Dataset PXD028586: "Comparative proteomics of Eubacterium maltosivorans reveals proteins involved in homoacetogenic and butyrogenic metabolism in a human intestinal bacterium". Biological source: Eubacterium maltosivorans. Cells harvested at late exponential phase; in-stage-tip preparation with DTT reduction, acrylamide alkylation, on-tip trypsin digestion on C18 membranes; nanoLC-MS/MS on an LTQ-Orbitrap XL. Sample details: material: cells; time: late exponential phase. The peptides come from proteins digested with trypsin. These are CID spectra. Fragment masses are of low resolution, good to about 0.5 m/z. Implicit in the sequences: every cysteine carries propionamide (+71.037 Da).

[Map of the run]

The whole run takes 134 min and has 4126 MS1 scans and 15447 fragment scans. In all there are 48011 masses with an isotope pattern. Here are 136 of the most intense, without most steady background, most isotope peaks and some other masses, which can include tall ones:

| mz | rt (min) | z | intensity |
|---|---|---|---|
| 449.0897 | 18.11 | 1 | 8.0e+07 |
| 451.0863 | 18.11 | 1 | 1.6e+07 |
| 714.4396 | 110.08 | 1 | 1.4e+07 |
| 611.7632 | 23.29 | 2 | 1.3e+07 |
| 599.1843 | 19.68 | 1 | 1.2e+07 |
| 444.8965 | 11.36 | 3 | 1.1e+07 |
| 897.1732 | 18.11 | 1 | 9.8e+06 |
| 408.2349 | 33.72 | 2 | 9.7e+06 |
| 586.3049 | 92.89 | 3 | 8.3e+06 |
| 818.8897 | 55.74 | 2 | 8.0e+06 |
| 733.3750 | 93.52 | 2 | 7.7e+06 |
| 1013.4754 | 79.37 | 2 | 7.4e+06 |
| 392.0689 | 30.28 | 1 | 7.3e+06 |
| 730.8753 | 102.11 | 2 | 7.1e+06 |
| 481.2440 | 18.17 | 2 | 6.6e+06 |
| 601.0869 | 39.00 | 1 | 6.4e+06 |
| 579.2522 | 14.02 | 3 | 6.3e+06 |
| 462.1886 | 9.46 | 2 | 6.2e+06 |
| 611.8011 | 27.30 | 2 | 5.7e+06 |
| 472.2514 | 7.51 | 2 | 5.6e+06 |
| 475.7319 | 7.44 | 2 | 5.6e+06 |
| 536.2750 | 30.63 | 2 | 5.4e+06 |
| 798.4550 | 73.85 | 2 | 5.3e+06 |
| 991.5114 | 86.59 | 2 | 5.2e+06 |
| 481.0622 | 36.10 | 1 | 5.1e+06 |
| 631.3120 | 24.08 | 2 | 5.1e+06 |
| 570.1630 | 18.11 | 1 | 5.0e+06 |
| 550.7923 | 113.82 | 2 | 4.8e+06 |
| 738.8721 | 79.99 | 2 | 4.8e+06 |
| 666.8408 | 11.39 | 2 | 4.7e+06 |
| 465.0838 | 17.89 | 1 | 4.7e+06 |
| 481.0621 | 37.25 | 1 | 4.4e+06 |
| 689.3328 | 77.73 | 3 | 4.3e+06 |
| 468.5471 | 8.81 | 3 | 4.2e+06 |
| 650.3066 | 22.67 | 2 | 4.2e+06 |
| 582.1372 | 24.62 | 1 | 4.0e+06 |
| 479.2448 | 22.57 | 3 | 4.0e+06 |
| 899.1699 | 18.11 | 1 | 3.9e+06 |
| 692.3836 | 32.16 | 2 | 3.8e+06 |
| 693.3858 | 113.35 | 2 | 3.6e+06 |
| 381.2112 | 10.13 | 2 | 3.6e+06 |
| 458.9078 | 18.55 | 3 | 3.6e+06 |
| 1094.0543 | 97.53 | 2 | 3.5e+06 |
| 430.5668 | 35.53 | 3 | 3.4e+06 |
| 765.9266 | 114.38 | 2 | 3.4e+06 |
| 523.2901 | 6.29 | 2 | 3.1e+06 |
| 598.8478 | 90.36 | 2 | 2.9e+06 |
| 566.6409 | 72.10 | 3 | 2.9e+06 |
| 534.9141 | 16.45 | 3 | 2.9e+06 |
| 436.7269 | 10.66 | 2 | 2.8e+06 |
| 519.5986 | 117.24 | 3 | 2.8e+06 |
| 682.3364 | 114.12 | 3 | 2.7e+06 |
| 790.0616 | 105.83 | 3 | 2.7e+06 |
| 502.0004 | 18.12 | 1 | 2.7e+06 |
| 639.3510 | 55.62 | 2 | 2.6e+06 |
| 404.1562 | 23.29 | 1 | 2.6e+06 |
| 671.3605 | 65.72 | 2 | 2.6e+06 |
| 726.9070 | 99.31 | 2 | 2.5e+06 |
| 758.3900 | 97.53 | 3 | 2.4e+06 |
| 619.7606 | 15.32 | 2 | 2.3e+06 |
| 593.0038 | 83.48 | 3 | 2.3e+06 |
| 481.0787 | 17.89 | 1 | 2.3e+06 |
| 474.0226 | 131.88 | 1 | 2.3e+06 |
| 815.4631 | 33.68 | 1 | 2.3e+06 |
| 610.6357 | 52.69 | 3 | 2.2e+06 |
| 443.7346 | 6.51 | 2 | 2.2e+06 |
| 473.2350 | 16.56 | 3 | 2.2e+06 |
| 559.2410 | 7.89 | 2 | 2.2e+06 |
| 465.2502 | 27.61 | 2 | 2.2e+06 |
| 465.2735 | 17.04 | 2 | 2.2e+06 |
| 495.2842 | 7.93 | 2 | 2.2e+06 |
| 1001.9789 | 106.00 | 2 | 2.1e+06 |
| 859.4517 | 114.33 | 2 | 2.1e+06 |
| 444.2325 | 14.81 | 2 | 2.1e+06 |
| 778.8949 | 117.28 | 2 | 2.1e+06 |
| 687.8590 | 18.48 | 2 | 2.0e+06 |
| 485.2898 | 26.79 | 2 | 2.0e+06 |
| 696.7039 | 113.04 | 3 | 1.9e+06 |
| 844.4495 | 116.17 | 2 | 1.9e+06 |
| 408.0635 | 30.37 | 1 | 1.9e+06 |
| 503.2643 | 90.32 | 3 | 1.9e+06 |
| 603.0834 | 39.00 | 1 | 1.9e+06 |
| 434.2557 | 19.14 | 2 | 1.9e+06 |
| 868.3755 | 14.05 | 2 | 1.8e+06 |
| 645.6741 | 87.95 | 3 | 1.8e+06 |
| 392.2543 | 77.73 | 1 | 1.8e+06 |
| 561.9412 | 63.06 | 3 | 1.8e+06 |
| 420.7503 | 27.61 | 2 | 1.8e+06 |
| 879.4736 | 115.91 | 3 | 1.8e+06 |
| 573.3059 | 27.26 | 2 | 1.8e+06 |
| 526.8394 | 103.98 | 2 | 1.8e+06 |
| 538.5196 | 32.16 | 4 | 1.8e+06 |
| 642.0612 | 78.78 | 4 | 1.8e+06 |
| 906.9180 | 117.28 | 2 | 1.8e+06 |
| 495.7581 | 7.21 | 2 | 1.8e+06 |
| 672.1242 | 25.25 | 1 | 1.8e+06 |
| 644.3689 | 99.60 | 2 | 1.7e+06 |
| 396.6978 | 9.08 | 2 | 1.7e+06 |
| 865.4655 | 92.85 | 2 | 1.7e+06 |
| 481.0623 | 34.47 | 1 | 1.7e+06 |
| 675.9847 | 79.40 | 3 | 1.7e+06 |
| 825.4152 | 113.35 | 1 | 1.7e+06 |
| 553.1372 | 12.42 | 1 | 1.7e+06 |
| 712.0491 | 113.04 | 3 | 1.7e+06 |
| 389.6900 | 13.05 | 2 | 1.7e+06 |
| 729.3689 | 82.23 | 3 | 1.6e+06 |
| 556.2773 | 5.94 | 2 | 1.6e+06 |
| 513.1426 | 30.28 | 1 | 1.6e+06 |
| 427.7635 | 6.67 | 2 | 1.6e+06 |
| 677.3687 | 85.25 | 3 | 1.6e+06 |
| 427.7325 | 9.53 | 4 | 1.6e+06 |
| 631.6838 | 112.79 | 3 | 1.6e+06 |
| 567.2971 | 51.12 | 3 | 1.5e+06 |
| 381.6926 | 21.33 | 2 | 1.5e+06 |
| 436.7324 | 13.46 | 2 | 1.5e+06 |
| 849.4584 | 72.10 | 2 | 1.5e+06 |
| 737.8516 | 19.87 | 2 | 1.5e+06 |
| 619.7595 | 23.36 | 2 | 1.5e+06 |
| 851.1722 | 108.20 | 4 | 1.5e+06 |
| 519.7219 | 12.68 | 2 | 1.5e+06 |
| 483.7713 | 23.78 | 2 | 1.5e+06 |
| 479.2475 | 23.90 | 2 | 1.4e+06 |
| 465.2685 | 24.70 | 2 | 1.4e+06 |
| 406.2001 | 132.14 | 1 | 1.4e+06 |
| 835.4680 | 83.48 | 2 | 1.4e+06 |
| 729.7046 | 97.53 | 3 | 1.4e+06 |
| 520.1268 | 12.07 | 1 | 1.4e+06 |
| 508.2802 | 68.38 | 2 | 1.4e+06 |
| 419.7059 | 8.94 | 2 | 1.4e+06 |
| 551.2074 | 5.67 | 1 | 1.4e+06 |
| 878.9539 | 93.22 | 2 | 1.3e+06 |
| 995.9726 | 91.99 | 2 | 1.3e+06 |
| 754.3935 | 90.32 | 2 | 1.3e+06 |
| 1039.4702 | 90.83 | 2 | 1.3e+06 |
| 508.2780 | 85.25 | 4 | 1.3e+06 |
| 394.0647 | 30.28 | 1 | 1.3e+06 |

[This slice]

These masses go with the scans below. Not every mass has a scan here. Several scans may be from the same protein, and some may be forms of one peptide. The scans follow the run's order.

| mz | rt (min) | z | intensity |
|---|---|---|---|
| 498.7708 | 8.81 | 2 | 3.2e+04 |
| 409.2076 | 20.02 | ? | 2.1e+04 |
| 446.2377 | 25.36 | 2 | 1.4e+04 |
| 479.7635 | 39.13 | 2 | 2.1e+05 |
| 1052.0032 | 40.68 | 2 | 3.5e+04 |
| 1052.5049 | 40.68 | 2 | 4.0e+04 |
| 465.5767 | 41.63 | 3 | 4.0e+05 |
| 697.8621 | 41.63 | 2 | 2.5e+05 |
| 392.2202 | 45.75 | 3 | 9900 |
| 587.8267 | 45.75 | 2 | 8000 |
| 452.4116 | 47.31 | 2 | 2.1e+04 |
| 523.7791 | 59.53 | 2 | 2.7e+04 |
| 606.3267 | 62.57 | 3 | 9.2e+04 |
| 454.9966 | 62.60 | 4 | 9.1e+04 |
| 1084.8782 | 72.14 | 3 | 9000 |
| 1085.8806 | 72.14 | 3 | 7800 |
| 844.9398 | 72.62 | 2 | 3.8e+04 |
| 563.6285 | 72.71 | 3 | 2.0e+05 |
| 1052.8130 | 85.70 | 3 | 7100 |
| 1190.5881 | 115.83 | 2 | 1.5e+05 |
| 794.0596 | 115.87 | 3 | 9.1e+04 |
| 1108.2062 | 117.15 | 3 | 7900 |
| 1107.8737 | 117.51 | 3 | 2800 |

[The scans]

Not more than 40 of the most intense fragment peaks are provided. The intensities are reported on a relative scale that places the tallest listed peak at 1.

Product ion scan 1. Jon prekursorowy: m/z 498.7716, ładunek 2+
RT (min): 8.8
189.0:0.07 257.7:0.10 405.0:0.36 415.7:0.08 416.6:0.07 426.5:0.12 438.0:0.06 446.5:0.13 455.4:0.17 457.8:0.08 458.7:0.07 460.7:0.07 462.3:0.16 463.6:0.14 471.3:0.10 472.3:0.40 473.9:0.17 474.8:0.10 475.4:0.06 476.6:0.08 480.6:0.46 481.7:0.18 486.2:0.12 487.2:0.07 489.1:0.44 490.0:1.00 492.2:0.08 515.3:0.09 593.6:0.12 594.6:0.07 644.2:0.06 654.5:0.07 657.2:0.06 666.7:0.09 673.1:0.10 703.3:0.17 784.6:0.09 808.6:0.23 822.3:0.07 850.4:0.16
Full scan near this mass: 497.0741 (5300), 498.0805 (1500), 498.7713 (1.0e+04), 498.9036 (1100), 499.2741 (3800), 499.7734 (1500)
Peak labels:
593.6 y5
808.6 y7
405.0 y7(2+)
455.4 y8(2+)
189.0 b2
703.3 b7
850.4 b8
515.3 b5-18
490.0 precursor-18(2+)
Plausible peptides:
1) STSKEAVFK [high]

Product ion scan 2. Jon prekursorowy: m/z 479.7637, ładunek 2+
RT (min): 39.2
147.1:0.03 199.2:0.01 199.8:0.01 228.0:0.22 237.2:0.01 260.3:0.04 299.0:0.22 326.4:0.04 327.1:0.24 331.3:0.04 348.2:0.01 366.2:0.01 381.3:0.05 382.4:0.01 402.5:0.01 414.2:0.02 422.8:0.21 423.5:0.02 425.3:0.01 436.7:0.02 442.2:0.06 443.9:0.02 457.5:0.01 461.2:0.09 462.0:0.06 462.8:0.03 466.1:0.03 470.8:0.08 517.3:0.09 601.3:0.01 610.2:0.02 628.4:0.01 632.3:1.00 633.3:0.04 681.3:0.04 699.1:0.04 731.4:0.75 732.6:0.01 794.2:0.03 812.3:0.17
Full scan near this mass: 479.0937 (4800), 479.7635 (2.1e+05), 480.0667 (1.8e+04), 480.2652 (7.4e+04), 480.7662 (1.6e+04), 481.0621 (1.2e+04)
Peak labels:
147.1 y1
260.3 y2
331.3 y3
517.3 y5
632.3 y6
731.4 y7
422.8 y8(2+)
228.0 b3
327.1 b4
442.2 b5
699.1 b8
812.3 b9
681.3 b8-18
794.2 b9-18
299.0 a4
470.8 precursor-18(2+)
633.3 y6 13C
Plausible peptides:
1) GGLVDDAALK [high]

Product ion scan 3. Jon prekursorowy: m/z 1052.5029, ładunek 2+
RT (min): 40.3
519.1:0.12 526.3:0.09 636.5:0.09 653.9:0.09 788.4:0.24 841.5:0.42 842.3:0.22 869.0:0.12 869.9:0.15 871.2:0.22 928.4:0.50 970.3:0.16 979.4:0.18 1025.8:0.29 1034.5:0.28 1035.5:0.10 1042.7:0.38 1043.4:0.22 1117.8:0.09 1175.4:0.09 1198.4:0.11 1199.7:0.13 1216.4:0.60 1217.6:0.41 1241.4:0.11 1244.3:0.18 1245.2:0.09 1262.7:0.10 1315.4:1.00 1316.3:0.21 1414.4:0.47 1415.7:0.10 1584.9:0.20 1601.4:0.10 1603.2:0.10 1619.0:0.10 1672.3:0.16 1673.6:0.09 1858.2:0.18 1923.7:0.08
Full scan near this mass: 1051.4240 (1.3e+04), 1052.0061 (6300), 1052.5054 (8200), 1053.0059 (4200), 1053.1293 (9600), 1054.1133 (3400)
Peak labels:
841.5 y9
928.4 y10
1216.4 y12
1315.4 y13
1414.4 y14
1584.9 y16
519.1 b4
788.4 b7
1175.4 b10
1262.7 b11
1601.4 b15
1198.4 y12-18
1244.3 b11-18
842.3 y9 13C
1217.6 y12 13C
1245.2 b11-18 13C
1316.3 y13 13C
Plausible peptides:
1) CSEQGIVVCNSPGANANAVK with an M+1 precursor [high]

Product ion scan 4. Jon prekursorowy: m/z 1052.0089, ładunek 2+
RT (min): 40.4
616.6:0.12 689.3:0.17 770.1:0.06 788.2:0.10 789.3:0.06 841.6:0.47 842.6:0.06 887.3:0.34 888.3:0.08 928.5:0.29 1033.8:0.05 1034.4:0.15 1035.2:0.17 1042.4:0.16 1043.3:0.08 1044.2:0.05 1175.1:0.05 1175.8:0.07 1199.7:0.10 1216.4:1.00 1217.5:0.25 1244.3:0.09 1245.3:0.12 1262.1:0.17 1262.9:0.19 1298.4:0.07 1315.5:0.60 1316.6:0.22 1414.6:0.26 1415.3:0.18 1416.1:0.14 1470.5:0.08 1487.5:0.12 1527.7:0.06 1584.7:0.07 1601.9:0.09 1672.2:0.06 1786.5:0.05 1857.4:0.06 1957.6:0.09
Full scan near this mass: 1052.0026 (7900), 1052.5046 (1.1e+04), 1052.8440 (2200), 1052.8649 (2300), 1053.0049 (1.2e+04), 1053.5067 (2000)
Peak labels:
841.6 y9
928.5 y10
1042.4 y11
1216.4 y12
1315.5 y13
1414.6 y14
1527.7 y15
689.3 b6
788.2 b7
887.3 b8
1487.5 b14
1786.5 b17
1298.4 y13-17
770.1 b7-18
1244.3 b11-18
1245.3 b11-17
1470.5 b14-17
789.3 b7 13C
842.6 y9 13C
888.3 b8 13C
1217.5 y12 13C
1316.6 y13 13C
Plausible peptides:
1) CSEQGIVVCNSPGANANAVK [high]

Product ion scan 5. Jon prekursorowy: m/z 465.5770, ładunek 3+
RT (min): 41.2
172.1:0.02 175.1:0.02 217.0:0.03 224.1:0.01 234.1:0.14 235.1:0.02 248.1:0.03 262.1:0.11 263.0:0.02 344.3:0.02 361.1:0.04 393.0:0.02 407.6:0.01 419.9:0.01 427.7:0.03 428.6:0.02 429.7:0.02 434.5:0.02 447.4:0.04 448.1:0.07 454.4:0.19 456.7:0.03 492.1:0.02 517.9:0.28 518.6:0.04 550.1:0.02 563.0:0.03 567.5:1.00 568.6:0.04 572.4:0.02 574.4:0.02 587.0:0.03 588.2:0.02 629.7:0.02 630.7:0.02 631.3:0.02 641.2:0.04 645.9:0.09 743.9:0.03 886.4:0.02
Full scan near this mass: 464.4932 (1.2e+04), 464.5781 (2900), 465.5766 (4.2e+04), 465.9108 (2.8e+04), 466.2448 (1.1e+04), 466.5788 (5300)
Peak labels:
248.1 y2
517.9 y9(2+)
567.5 y10(2+)
641.2 y11(2+)
427.7 y11(3+)
262.1 b2
361.1 b3
234.1 a2
Plausible peptides:
1) NFVDAETLKETK [fairly high]

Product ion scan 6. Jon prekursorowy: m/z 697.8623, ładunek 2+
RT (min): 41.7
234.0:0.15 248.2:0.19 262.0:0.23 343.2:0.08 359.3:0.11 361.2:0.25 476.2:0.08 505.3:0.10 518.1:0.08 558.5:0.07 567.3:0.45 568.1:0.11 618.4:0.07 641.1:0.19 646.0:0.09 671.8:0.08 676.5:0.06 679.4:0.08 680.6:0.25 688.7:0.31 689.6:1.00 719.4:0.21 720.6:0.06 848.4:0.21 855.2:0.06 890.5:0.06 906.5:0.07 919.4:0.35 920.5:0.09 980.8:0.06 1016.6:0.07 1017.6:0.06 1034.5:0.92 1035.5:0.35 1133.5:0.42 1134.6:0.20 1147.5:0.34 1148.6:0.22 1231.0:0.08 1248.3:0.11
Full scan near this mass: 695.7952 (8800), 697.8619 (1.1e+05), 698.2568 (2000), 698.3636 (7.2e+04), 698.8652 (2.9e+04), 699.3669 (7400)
The same neutral mass as scan 5, in a different charge state and at about the same time. Shared peaks include scan 5's b2, b3, y2, y9(2+), y10(2+) and y11(2+).
Peak labels:
248.2 y2
505.3 y4
618.4 y5
719.4 y6
848.4 y7
919.4 y8
1034.5 y9
518.1 y9(2+)
1133.5 y10
567.3 y10(2+)
641.1 y11(2+)
262.0 b2
361.2 b3
476.2 b4
890.5 b8
1147.5 b10
1016.6 y9-18
558.5 y10-18(2+)
343.2 b3-18
234.0 a2
688.7 precursor-18(2+)
720.6 y6 13C
920.5 y8 13C
1017.6 y9-18 13C
1035.5 y9 13C
1134.6 y10 13C
1148.6 b10 13C
Plausible peptides:
1) NFVDAETLKETK [high]

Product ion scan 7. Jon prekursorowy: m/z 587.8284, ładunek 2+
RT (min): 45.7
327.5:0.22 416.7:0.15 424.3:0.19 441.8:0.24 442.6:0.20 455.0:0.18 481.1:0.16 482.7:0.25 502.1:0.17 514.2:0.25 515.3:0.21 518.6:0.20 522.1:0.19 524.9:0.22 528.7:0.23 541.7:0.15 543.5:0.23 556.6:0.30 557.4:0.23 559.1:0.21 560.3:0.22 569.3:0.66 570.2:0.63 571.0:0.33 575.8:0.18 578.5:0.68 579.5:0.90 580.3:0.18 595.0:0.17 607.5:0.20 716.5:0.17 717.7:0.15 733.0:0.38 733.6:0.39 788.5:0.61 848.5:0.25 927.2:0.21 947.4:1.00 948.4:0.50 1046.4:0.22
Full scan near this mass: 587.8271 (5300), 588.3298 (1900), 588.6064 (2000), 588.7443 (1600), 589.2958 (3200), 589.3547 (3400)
Peak labels:
733.6 y6
848.5 y7
947.4 y8
1046.4 y9
424.3 b4-18
578.5 precursor-18(2+)
948.4 y8 13C
Plausible peptides:
1) KVVDGIEWTK [fairly high]

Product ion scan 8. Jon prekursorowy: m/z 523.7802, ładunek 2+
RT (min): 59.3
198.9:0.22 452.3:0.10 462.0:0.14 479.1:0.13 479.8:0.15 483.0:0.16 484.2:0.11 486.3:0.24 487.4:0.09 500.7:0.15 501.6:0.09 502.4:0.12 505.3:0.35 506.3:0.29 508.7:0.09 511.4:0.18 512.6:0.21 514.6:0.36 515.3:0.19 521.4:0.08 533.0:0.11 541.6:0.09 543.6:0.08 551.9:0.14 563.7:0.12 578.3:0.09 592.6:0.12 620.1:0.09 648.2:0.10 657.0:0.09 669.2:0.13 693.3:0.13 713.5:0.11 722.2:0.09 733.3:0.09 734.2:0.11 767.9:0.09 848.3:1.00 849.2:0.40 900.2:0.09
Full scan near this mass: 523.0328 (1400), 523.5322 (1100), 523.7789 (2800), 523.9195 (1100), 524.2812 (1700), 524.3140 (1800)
Peak labels:
733.3 y6
848.3 y7
198.9 b2
900.2 b8
514.6 precursor-18(2+)
849.2 y7 13C
Plausible peptides:
1) VVDGIEWTK [fairly high]

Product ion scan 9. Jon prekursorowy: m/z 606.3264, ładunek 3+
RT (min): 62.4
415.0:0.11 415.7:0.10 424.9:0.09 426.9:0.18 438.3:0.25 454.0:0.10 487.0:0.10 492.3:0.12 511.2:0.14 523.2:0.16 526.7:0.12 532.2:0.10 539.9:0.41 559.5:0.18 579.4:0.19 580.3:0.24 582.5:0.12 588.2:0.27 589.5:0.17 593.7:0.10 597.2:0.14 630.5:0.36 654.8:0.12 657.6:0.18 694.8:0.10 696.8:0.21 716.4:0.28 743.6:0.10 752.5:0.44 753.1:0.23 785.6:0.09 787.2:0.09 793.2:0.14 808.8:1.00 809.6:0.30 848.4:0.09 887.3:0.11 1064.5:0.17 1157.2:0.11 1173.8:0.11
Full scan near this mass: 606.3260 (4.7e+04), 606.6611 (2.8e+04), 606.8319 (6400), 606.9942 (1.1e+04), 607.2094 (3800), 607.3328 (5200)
Peak labels:
415.7 y8(2+)
630.5 y13(2+)
694.8 y14(2+)
752.5 y15(2+)
808.8 y16(2+)
539.9 y16(3+)
716.4 b7
743.6 b15(2+) or y15-18(2+)
Plausible peptides:
1) SLLDETGDVGAAVEKGKK [high]

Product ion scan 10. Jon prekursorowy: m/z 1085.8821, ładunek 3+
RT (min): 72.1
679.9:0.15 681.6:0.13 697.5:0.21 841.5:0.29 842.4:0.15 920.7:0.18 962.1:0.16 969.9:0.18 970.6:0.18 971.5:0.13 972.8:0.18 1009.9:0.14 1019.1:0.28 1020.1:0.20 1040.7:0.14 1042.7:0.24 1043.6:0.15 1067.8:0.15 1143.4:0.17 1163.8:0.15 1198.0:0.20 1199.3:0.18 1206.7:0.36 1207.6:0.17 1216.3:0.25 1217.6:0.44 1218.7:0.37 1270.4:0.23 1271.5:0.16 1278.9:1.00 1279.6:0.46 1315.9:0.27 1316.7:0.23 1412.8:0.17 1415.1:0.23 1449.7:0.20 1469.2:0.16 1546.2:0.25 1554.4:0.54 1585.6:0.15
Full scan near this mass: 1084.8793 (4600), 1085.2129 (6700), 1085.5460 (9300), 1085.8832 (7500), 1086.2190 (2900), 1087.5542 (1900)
Peak labels:
1217.6 y12
1278.9 y24(2+)
1449.7 y27(2+)
1042.7 y30(3+)
697.5 b8
969.9 b19(2+)
1206.7 b23(2+)
1469.2 b29(2+)
1554.4 b31(2+)
1270.4 y24-18(2+)
1019.1 b20(2+) or y29(3+)
1218.7 y12 13C
Plausible peptides:
1) AGAGVNNIPLDKCSEQGIVVCNSPGANAN[+0.9840]AVK with an M+2 precursor [very low]
2) AGAGVNNIPLDKCSEQGIVVCNSPGAN[+0.9840]ANAVK with an M+2 precursor [very low]
3) AGAGVNNIPLDKCSEQGIVVCN[+0.9840]SPGANANAVK with an M+2 precursor [very low]

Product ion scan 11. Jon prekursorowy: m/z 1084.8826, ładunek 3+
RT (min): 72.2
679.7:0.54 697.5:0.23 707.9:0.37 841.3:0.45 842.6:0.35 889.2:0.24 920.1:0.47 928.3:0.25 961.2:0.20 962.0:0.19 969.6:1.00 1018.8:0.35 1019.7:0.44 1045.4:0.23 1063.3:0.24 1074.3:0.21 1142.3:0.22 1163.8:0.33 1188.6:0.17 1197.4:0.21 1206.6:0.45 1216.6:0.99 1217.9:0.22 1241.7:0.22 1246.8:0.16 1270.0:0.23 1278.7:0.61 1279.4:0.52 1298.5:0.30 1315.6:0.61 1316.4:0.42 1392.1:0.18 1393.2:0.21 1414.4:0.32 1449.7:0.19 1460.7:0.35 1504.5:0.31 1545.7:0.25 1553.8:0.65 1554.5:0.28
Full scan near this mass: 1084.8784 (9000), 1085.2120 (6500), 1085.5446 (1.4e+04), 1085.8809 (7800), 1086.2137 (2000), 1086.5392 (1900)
Compared with scan 4, the neutral mass is about 1149.62 Da heavier. The peaks in common include scan 4's y9, y10, y12, y13 and y14.
Peak labels:
841.3 y9
928.3 y10
1216.6 y12
1315.6 y13
1414.4 y14
707.9 y14(2+)
1278.7 y24(2+)
1392.1 y26(2+)
1449.7 y27(2+)
920.1 b18(2+)
969.6 b19(2+)
1206.6 b23(2+)
1504.5 b30(2+)
1553.8 b31(2+)
1298.5 y13-17
1197.4 b23-18(2+)
697.5 b8 or b14-18(2+)
1018.8 b20(2+) or y29(3+)
1270.0 y24-17(2+) or y24-18(2+)
1316.4 y13 13C
Plausible peptides:
1) AGAGVNNIPLDKCSEQGIVVCNSPGANANAVK [fairly high]

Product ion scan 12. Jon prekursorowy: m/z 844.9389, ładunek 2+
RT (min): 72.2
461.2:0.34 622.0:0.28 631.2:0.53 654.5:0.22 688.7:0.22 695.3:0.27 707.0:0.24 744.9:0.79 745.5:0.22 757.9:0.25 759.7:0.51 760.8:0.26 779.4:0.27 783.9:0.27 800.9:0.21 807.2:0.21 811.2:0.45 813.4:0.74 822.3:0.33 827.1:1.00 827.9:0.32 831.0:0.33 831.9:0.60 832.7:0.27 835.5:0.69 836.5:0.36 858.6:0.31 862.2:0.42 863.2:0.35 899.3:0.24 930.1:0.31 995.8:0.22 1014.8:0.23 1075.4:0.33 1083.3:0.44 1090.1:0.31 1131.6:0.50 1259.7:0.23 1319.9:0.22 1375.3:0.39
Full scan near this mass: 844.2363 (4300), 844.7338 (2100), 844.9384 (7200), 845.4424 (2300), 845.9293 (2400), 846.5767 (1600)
Peak labels:
461.2 y4
631.2 y6
759.7 y8
858.6 y9
1131.6 y12
688.7 y14(2+)
744.9 y15(2+)
622.0 y13-18(2+)
813.4 b8-18
760.8 y8 13C
Plausible peptides:
1) SLLDETGDVGAAVEKGK [fairly high]

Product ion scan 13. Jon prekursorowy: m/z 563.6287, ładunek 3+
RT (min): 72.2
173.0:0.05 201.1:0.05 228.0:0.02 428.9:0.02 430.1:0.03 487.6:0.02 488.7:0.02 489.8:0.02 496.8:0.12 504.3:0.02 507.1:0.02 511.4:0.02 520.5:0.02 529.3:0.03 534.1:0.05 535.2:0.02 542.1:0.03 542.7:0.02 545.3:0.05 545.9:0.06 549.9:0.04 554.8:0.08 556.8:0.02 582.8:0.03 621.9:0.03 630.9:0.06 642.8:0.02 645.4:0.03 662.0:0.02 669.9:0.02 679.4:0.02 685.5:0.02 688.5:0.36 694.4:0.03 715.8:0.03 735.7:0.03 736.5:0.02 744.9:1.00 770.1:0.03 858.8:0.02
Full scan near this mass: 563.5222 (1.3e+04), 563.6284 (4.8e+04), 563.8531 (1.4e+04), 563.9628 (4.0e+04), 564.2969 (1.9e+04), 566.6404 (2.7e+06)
Against scan 9, this peptide measures about 128.09 Da lighter. Moved by the same mass, divided by the ion's charge: that scan's y14(2+) to 630.9 (y13(2+) here), y15(2+) to 688.5 (y14(2+) here), y16(2+) to 744.9 (y15(2+) here), y16(3+) to 496.8 (y15(3+) here).
Peak labels:
487.6 y10(2+)
630.9 y13(2+)
688.5 y14(2+)
744.9 y15(2+)
496.8 y15(3+)
201.1 b2
685.5 y7-17
Plausible peptides:
1) SLLDETGDVGAAVEKGK [fairly high]

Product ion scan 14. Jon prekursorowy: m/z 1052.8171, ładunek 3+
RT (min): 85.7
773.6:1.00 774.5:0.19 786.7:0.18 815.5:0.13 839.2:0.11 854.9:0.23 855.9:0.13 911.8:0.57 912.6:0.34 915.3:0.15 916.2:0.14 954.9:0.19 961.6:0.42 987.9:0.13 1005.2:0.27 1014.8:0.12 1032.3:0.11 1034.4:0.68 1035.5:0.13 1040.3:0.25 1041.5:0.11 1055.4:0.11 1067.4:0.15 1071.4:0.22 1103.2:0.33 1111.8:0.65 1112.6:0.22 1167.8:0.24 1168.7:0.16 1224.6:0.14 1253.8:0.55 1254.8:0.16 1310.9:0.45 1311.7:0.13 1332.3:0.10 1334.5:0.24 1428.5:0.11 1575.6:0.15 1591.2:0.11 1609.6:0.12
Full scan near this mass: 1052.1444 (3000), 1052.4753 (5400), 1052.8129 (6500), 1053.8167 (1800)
Peak labels:
1334.5 y11
773.6 y13(2+)
854.9 y14(2+)
911.8 y15(2+)
961.6 y16(2+)
1005.2 y17(2+)
1111.8 y19(2+)
1253.8 y22(2+)
1310.9 y23(2+)
954.9 y25(3+)
1609.6 b14
1041.5 b18(2+)
Plausible peptides:
1) EYLENGNIVNSVNYPNCSMGVCNSVHR with an M+2 precursor [fairly high]

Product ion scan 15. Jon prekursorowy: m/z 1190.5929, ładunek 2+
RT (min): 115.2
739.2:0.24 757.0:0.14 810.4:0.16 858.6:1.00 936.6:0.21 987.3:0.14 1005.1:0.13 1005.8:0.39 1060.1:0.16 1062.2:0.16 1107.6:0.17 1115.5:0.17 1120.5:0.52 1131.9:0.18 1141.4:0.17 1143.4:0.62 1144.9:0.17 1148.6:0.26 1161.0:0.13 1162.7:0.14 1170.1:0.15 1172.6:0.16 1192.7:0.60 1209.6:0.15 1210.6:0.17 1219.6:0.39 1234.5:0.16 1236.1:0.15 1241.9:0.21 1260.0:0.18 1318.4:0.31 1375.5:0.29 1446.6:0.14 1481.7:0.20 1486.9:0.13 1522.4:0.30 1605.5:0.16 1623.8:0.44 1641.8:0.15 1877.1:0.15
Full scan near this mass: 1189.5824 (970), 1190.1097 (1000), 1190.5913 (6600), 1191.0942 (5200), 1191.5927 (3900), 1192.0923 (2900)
Peak labels:
858.6 y7
1005.8 y8
1120.5 y9
1219.6 y10
1318.4 y11
1481.7 y12
1623.8 y14
1375.5 b14
810.4 b9-18
1143.4 b12-18
Plausible peptides:
1) AALEDGTVAAYVVDFPNEETLR [fairly high]

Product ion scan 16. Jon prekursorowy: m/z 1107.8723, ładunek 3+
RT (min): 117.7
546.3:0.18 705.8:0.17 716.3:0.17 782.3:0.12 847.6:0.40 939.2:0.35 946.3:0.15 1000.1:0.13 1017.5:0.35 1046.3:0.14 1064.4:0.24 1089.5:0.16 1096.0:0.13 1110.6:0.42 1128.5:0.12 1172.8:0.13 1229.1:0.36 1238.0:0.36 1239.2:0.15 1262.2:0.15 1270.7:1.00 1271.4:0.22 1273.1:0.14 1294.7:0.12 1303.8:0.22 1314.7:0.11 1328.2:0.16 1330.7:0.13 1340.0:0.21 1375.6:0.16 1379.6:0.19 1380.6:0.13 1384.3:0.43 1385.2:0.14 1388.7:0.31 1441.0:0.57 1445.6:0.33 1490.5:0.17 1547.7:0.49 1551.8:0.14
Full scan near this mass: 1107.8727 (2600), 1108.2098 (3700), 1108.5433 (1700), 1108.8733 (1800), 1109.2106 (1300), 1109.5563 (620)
Peak labels:
546.3 y4
716.3 y6
946.3 y8
1017.5 y9
939.2 y16(2+)
1270.7 y23(2+)
1384.3 y25(2+)
1441.0 y26(2+)
1490.5 y27(2+)
1547.7 y28(2+)
1064.4 y29(3+)
782.3 b7
1445.6 b14
1238.0 b23(2+)
1303.8 b24(2+)
1388.7 b26(2+)
1000.1 b19-18(2+)
1229.1 b23-18(2+)
1294.7 b24-18(2+)
1379.6 b26-18(2+)
847.6 y7 or y23(3+)
Plausible peptides:
1) MPNVINIPHLGASTPESEENCAVMAVEELR [fairly high]

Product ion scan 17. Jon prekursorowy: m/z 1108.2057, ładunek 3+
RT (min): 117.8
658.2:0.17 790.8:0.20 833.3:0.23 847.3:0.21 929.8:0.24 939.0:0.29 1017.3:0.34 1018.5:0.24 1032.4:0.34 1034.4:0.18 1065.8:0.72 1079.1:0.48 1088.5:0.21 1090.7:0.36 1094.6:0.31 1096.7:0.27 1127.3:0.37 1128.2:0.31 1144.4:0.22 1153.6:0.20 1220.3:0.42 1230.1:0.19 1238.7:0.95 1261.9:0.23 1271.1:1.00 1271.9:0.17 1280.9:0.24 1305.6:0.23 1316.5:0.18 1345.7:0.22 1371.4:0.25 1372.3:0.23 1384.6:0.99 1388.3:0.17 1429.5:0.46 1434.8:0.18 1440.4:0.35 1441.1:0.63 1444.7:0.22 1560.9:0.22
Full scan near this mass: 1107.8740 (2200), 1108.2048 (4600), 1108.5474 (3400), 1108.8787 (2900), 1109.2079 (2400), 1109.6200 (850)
Against scan 16, this peptide measures about 1.00 Da heavier. Shared peaks include that scan's y16(2+), y25(2+) and y26(2+).
Peak labels:
847.3 y7
1305.6 y11
939.0 y16(2+)
1096.7 y20(2+)
1384.6 y25(2+)
1441.1 y26(2+)
1345.7 b13
1238.7 b23(2+)
929.8 y16-18(2+)
1429.5 b14-17
1444.7 b27-18(2+)
1017.3 y9 or b9
1144.4 b21-18(2+) or y21-18(2+)
1153.6 y21(2+) or b21(2+)
Plausible peptides:
1) MPNVIN[+0.9840]IPHLGASTPESEENCAVMAVEELR [medium]
2) MPNVINIPHLGASTPESEENCAVMAVEELR with an M+1 precursor [very low]
3) MPN[+0.9840]VINIPHLGASTPESEENCAVMAVEELR [very low]

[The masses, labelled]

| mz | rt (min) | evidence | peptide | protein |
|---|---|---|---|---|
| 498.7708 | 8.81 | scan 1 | STSKEAVFK | D-3-phosphoglycerate dehydrogenase (A0A4P9CDB3) |
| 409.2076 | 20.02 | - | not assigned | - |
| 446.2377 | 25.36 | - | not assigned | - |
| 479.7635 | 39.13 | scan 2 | GGLVDDAALK | D-3-phosphoglycerate dehydrogenase (A0A4P9CDB3) |
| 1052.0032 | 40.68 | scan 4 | CSEQGIVVCNSPGANANAVK | D-3-phosphoglycerate dehydrogenase (A0A4P9CDB3) |
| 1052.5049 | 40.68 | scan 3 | CSEQGIVVCNSPGANANAVK with an M+1 precursor | D-3-phosphoglycerate dehydrogenase (A0A4P9CDB3) |
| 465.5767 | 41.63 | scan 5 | NFVDAETLKETK | D-3-phosphoglycerate dehydrogenase (A0A4P9CDB3) |
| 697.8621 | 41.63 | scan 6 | NFVDAETLKETK | D-3-phosphoglycerate dehydrogenase (A0A4P9CDB3) |
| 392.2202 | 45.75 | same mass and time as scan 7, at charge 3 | KVVDGIEWTK | D-3-phosphoglycerate dehydrogenase (A0A4P9CDB3) |
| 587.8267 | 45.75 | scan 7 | KVVDGIEWTK | D-3-phosphoglycerate dehydrogenase (A0A4P9CDB3) |
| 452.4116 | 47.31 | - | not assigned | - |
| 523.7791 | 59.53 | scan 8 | VVDGIEWTK | D-3-phosphoglycerate dehydrogenase (A0A4P9CDB3) |
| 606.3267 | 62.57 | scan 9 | SLLDETGDVGAAVEKGKK | D-3-phosphoglycerate dehydrogenase (A0A4P9CDB3) |
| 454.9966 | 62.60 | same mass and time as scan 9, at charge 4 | SLLDETGDVGAAVEKGKK | D-3-phosphoglycerate dehydrogenase (A0A4P9CDB3) |
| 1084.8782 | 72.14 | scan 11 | AGAGVNNIPLDKCSEQGIVVCNSPGANANAVK | D-3-phosphoglycerate dehydrogenase (A0A4P9CDB3) |
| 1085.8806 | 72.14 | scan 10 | AGAGVNNIPLDKCSEQGIVVCNSPGANAN[+0.9840]AVK with an M+2 precursor (uncertain) | D-3-phosphoglycerate dehydrogenase (A0A4P9CDB3) |
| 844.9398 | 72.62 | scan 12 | SLLDETGDVGAAVEKGK | D-3-phosphoglycerate dehydrogenase (A0A4P9CDB3) |
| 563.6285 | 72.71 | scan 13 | SLLDETGDVGAAVEKGK | D-3-phosphoglycerate dehydrogenase (A0A4P9CDB3) |
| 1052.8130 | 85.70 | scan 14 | EYLENGNIVNSVNYPNCSMGVCNSVHR with an M+2 precursor | D-3-phosphoglycerate dehydrogenase (A0A4P9CDB3) |
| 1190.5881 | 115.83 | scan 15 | AALEDGTVAAYVVDFPNEETLR | D-3-phosphoglycerate dehydrogenase (A0A4P9CDB3) |
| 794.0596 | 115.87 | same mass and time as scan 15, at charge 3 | AALEDGTVAAYVVDFPNEETLR | D-3-phosphoglycerate dehydrogenase (A0A4P9CDB3) |
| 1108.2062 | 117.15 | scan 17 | MPNVIN[+0.9840]IPHLGASTPESEENCAVMAVEELR (uncertain) | D-3-phosphoglycerate dehydrogenase (A0A4P9CDB3) |
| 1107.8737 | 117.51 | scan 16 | MPNVINIPHLGASTPESEENCAVMAVEELR | D-3-phosphoglycerate dehydrogenase (A0A4P9CDB3) |

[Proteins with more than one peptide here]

- Scans 1, 2, 3, 4, 5, 6, 7, 8, 9, 10, 11, 12, 13, 14, 15, 16 and 17: 12 peptides of D-3-phosphoglycerate dehydrogenase (CPZ25_016590, A0A4P9CDB3). These scans cover residues 57-88, 101-128, 185-193, 210-221 and 232-320 of its 389 residues.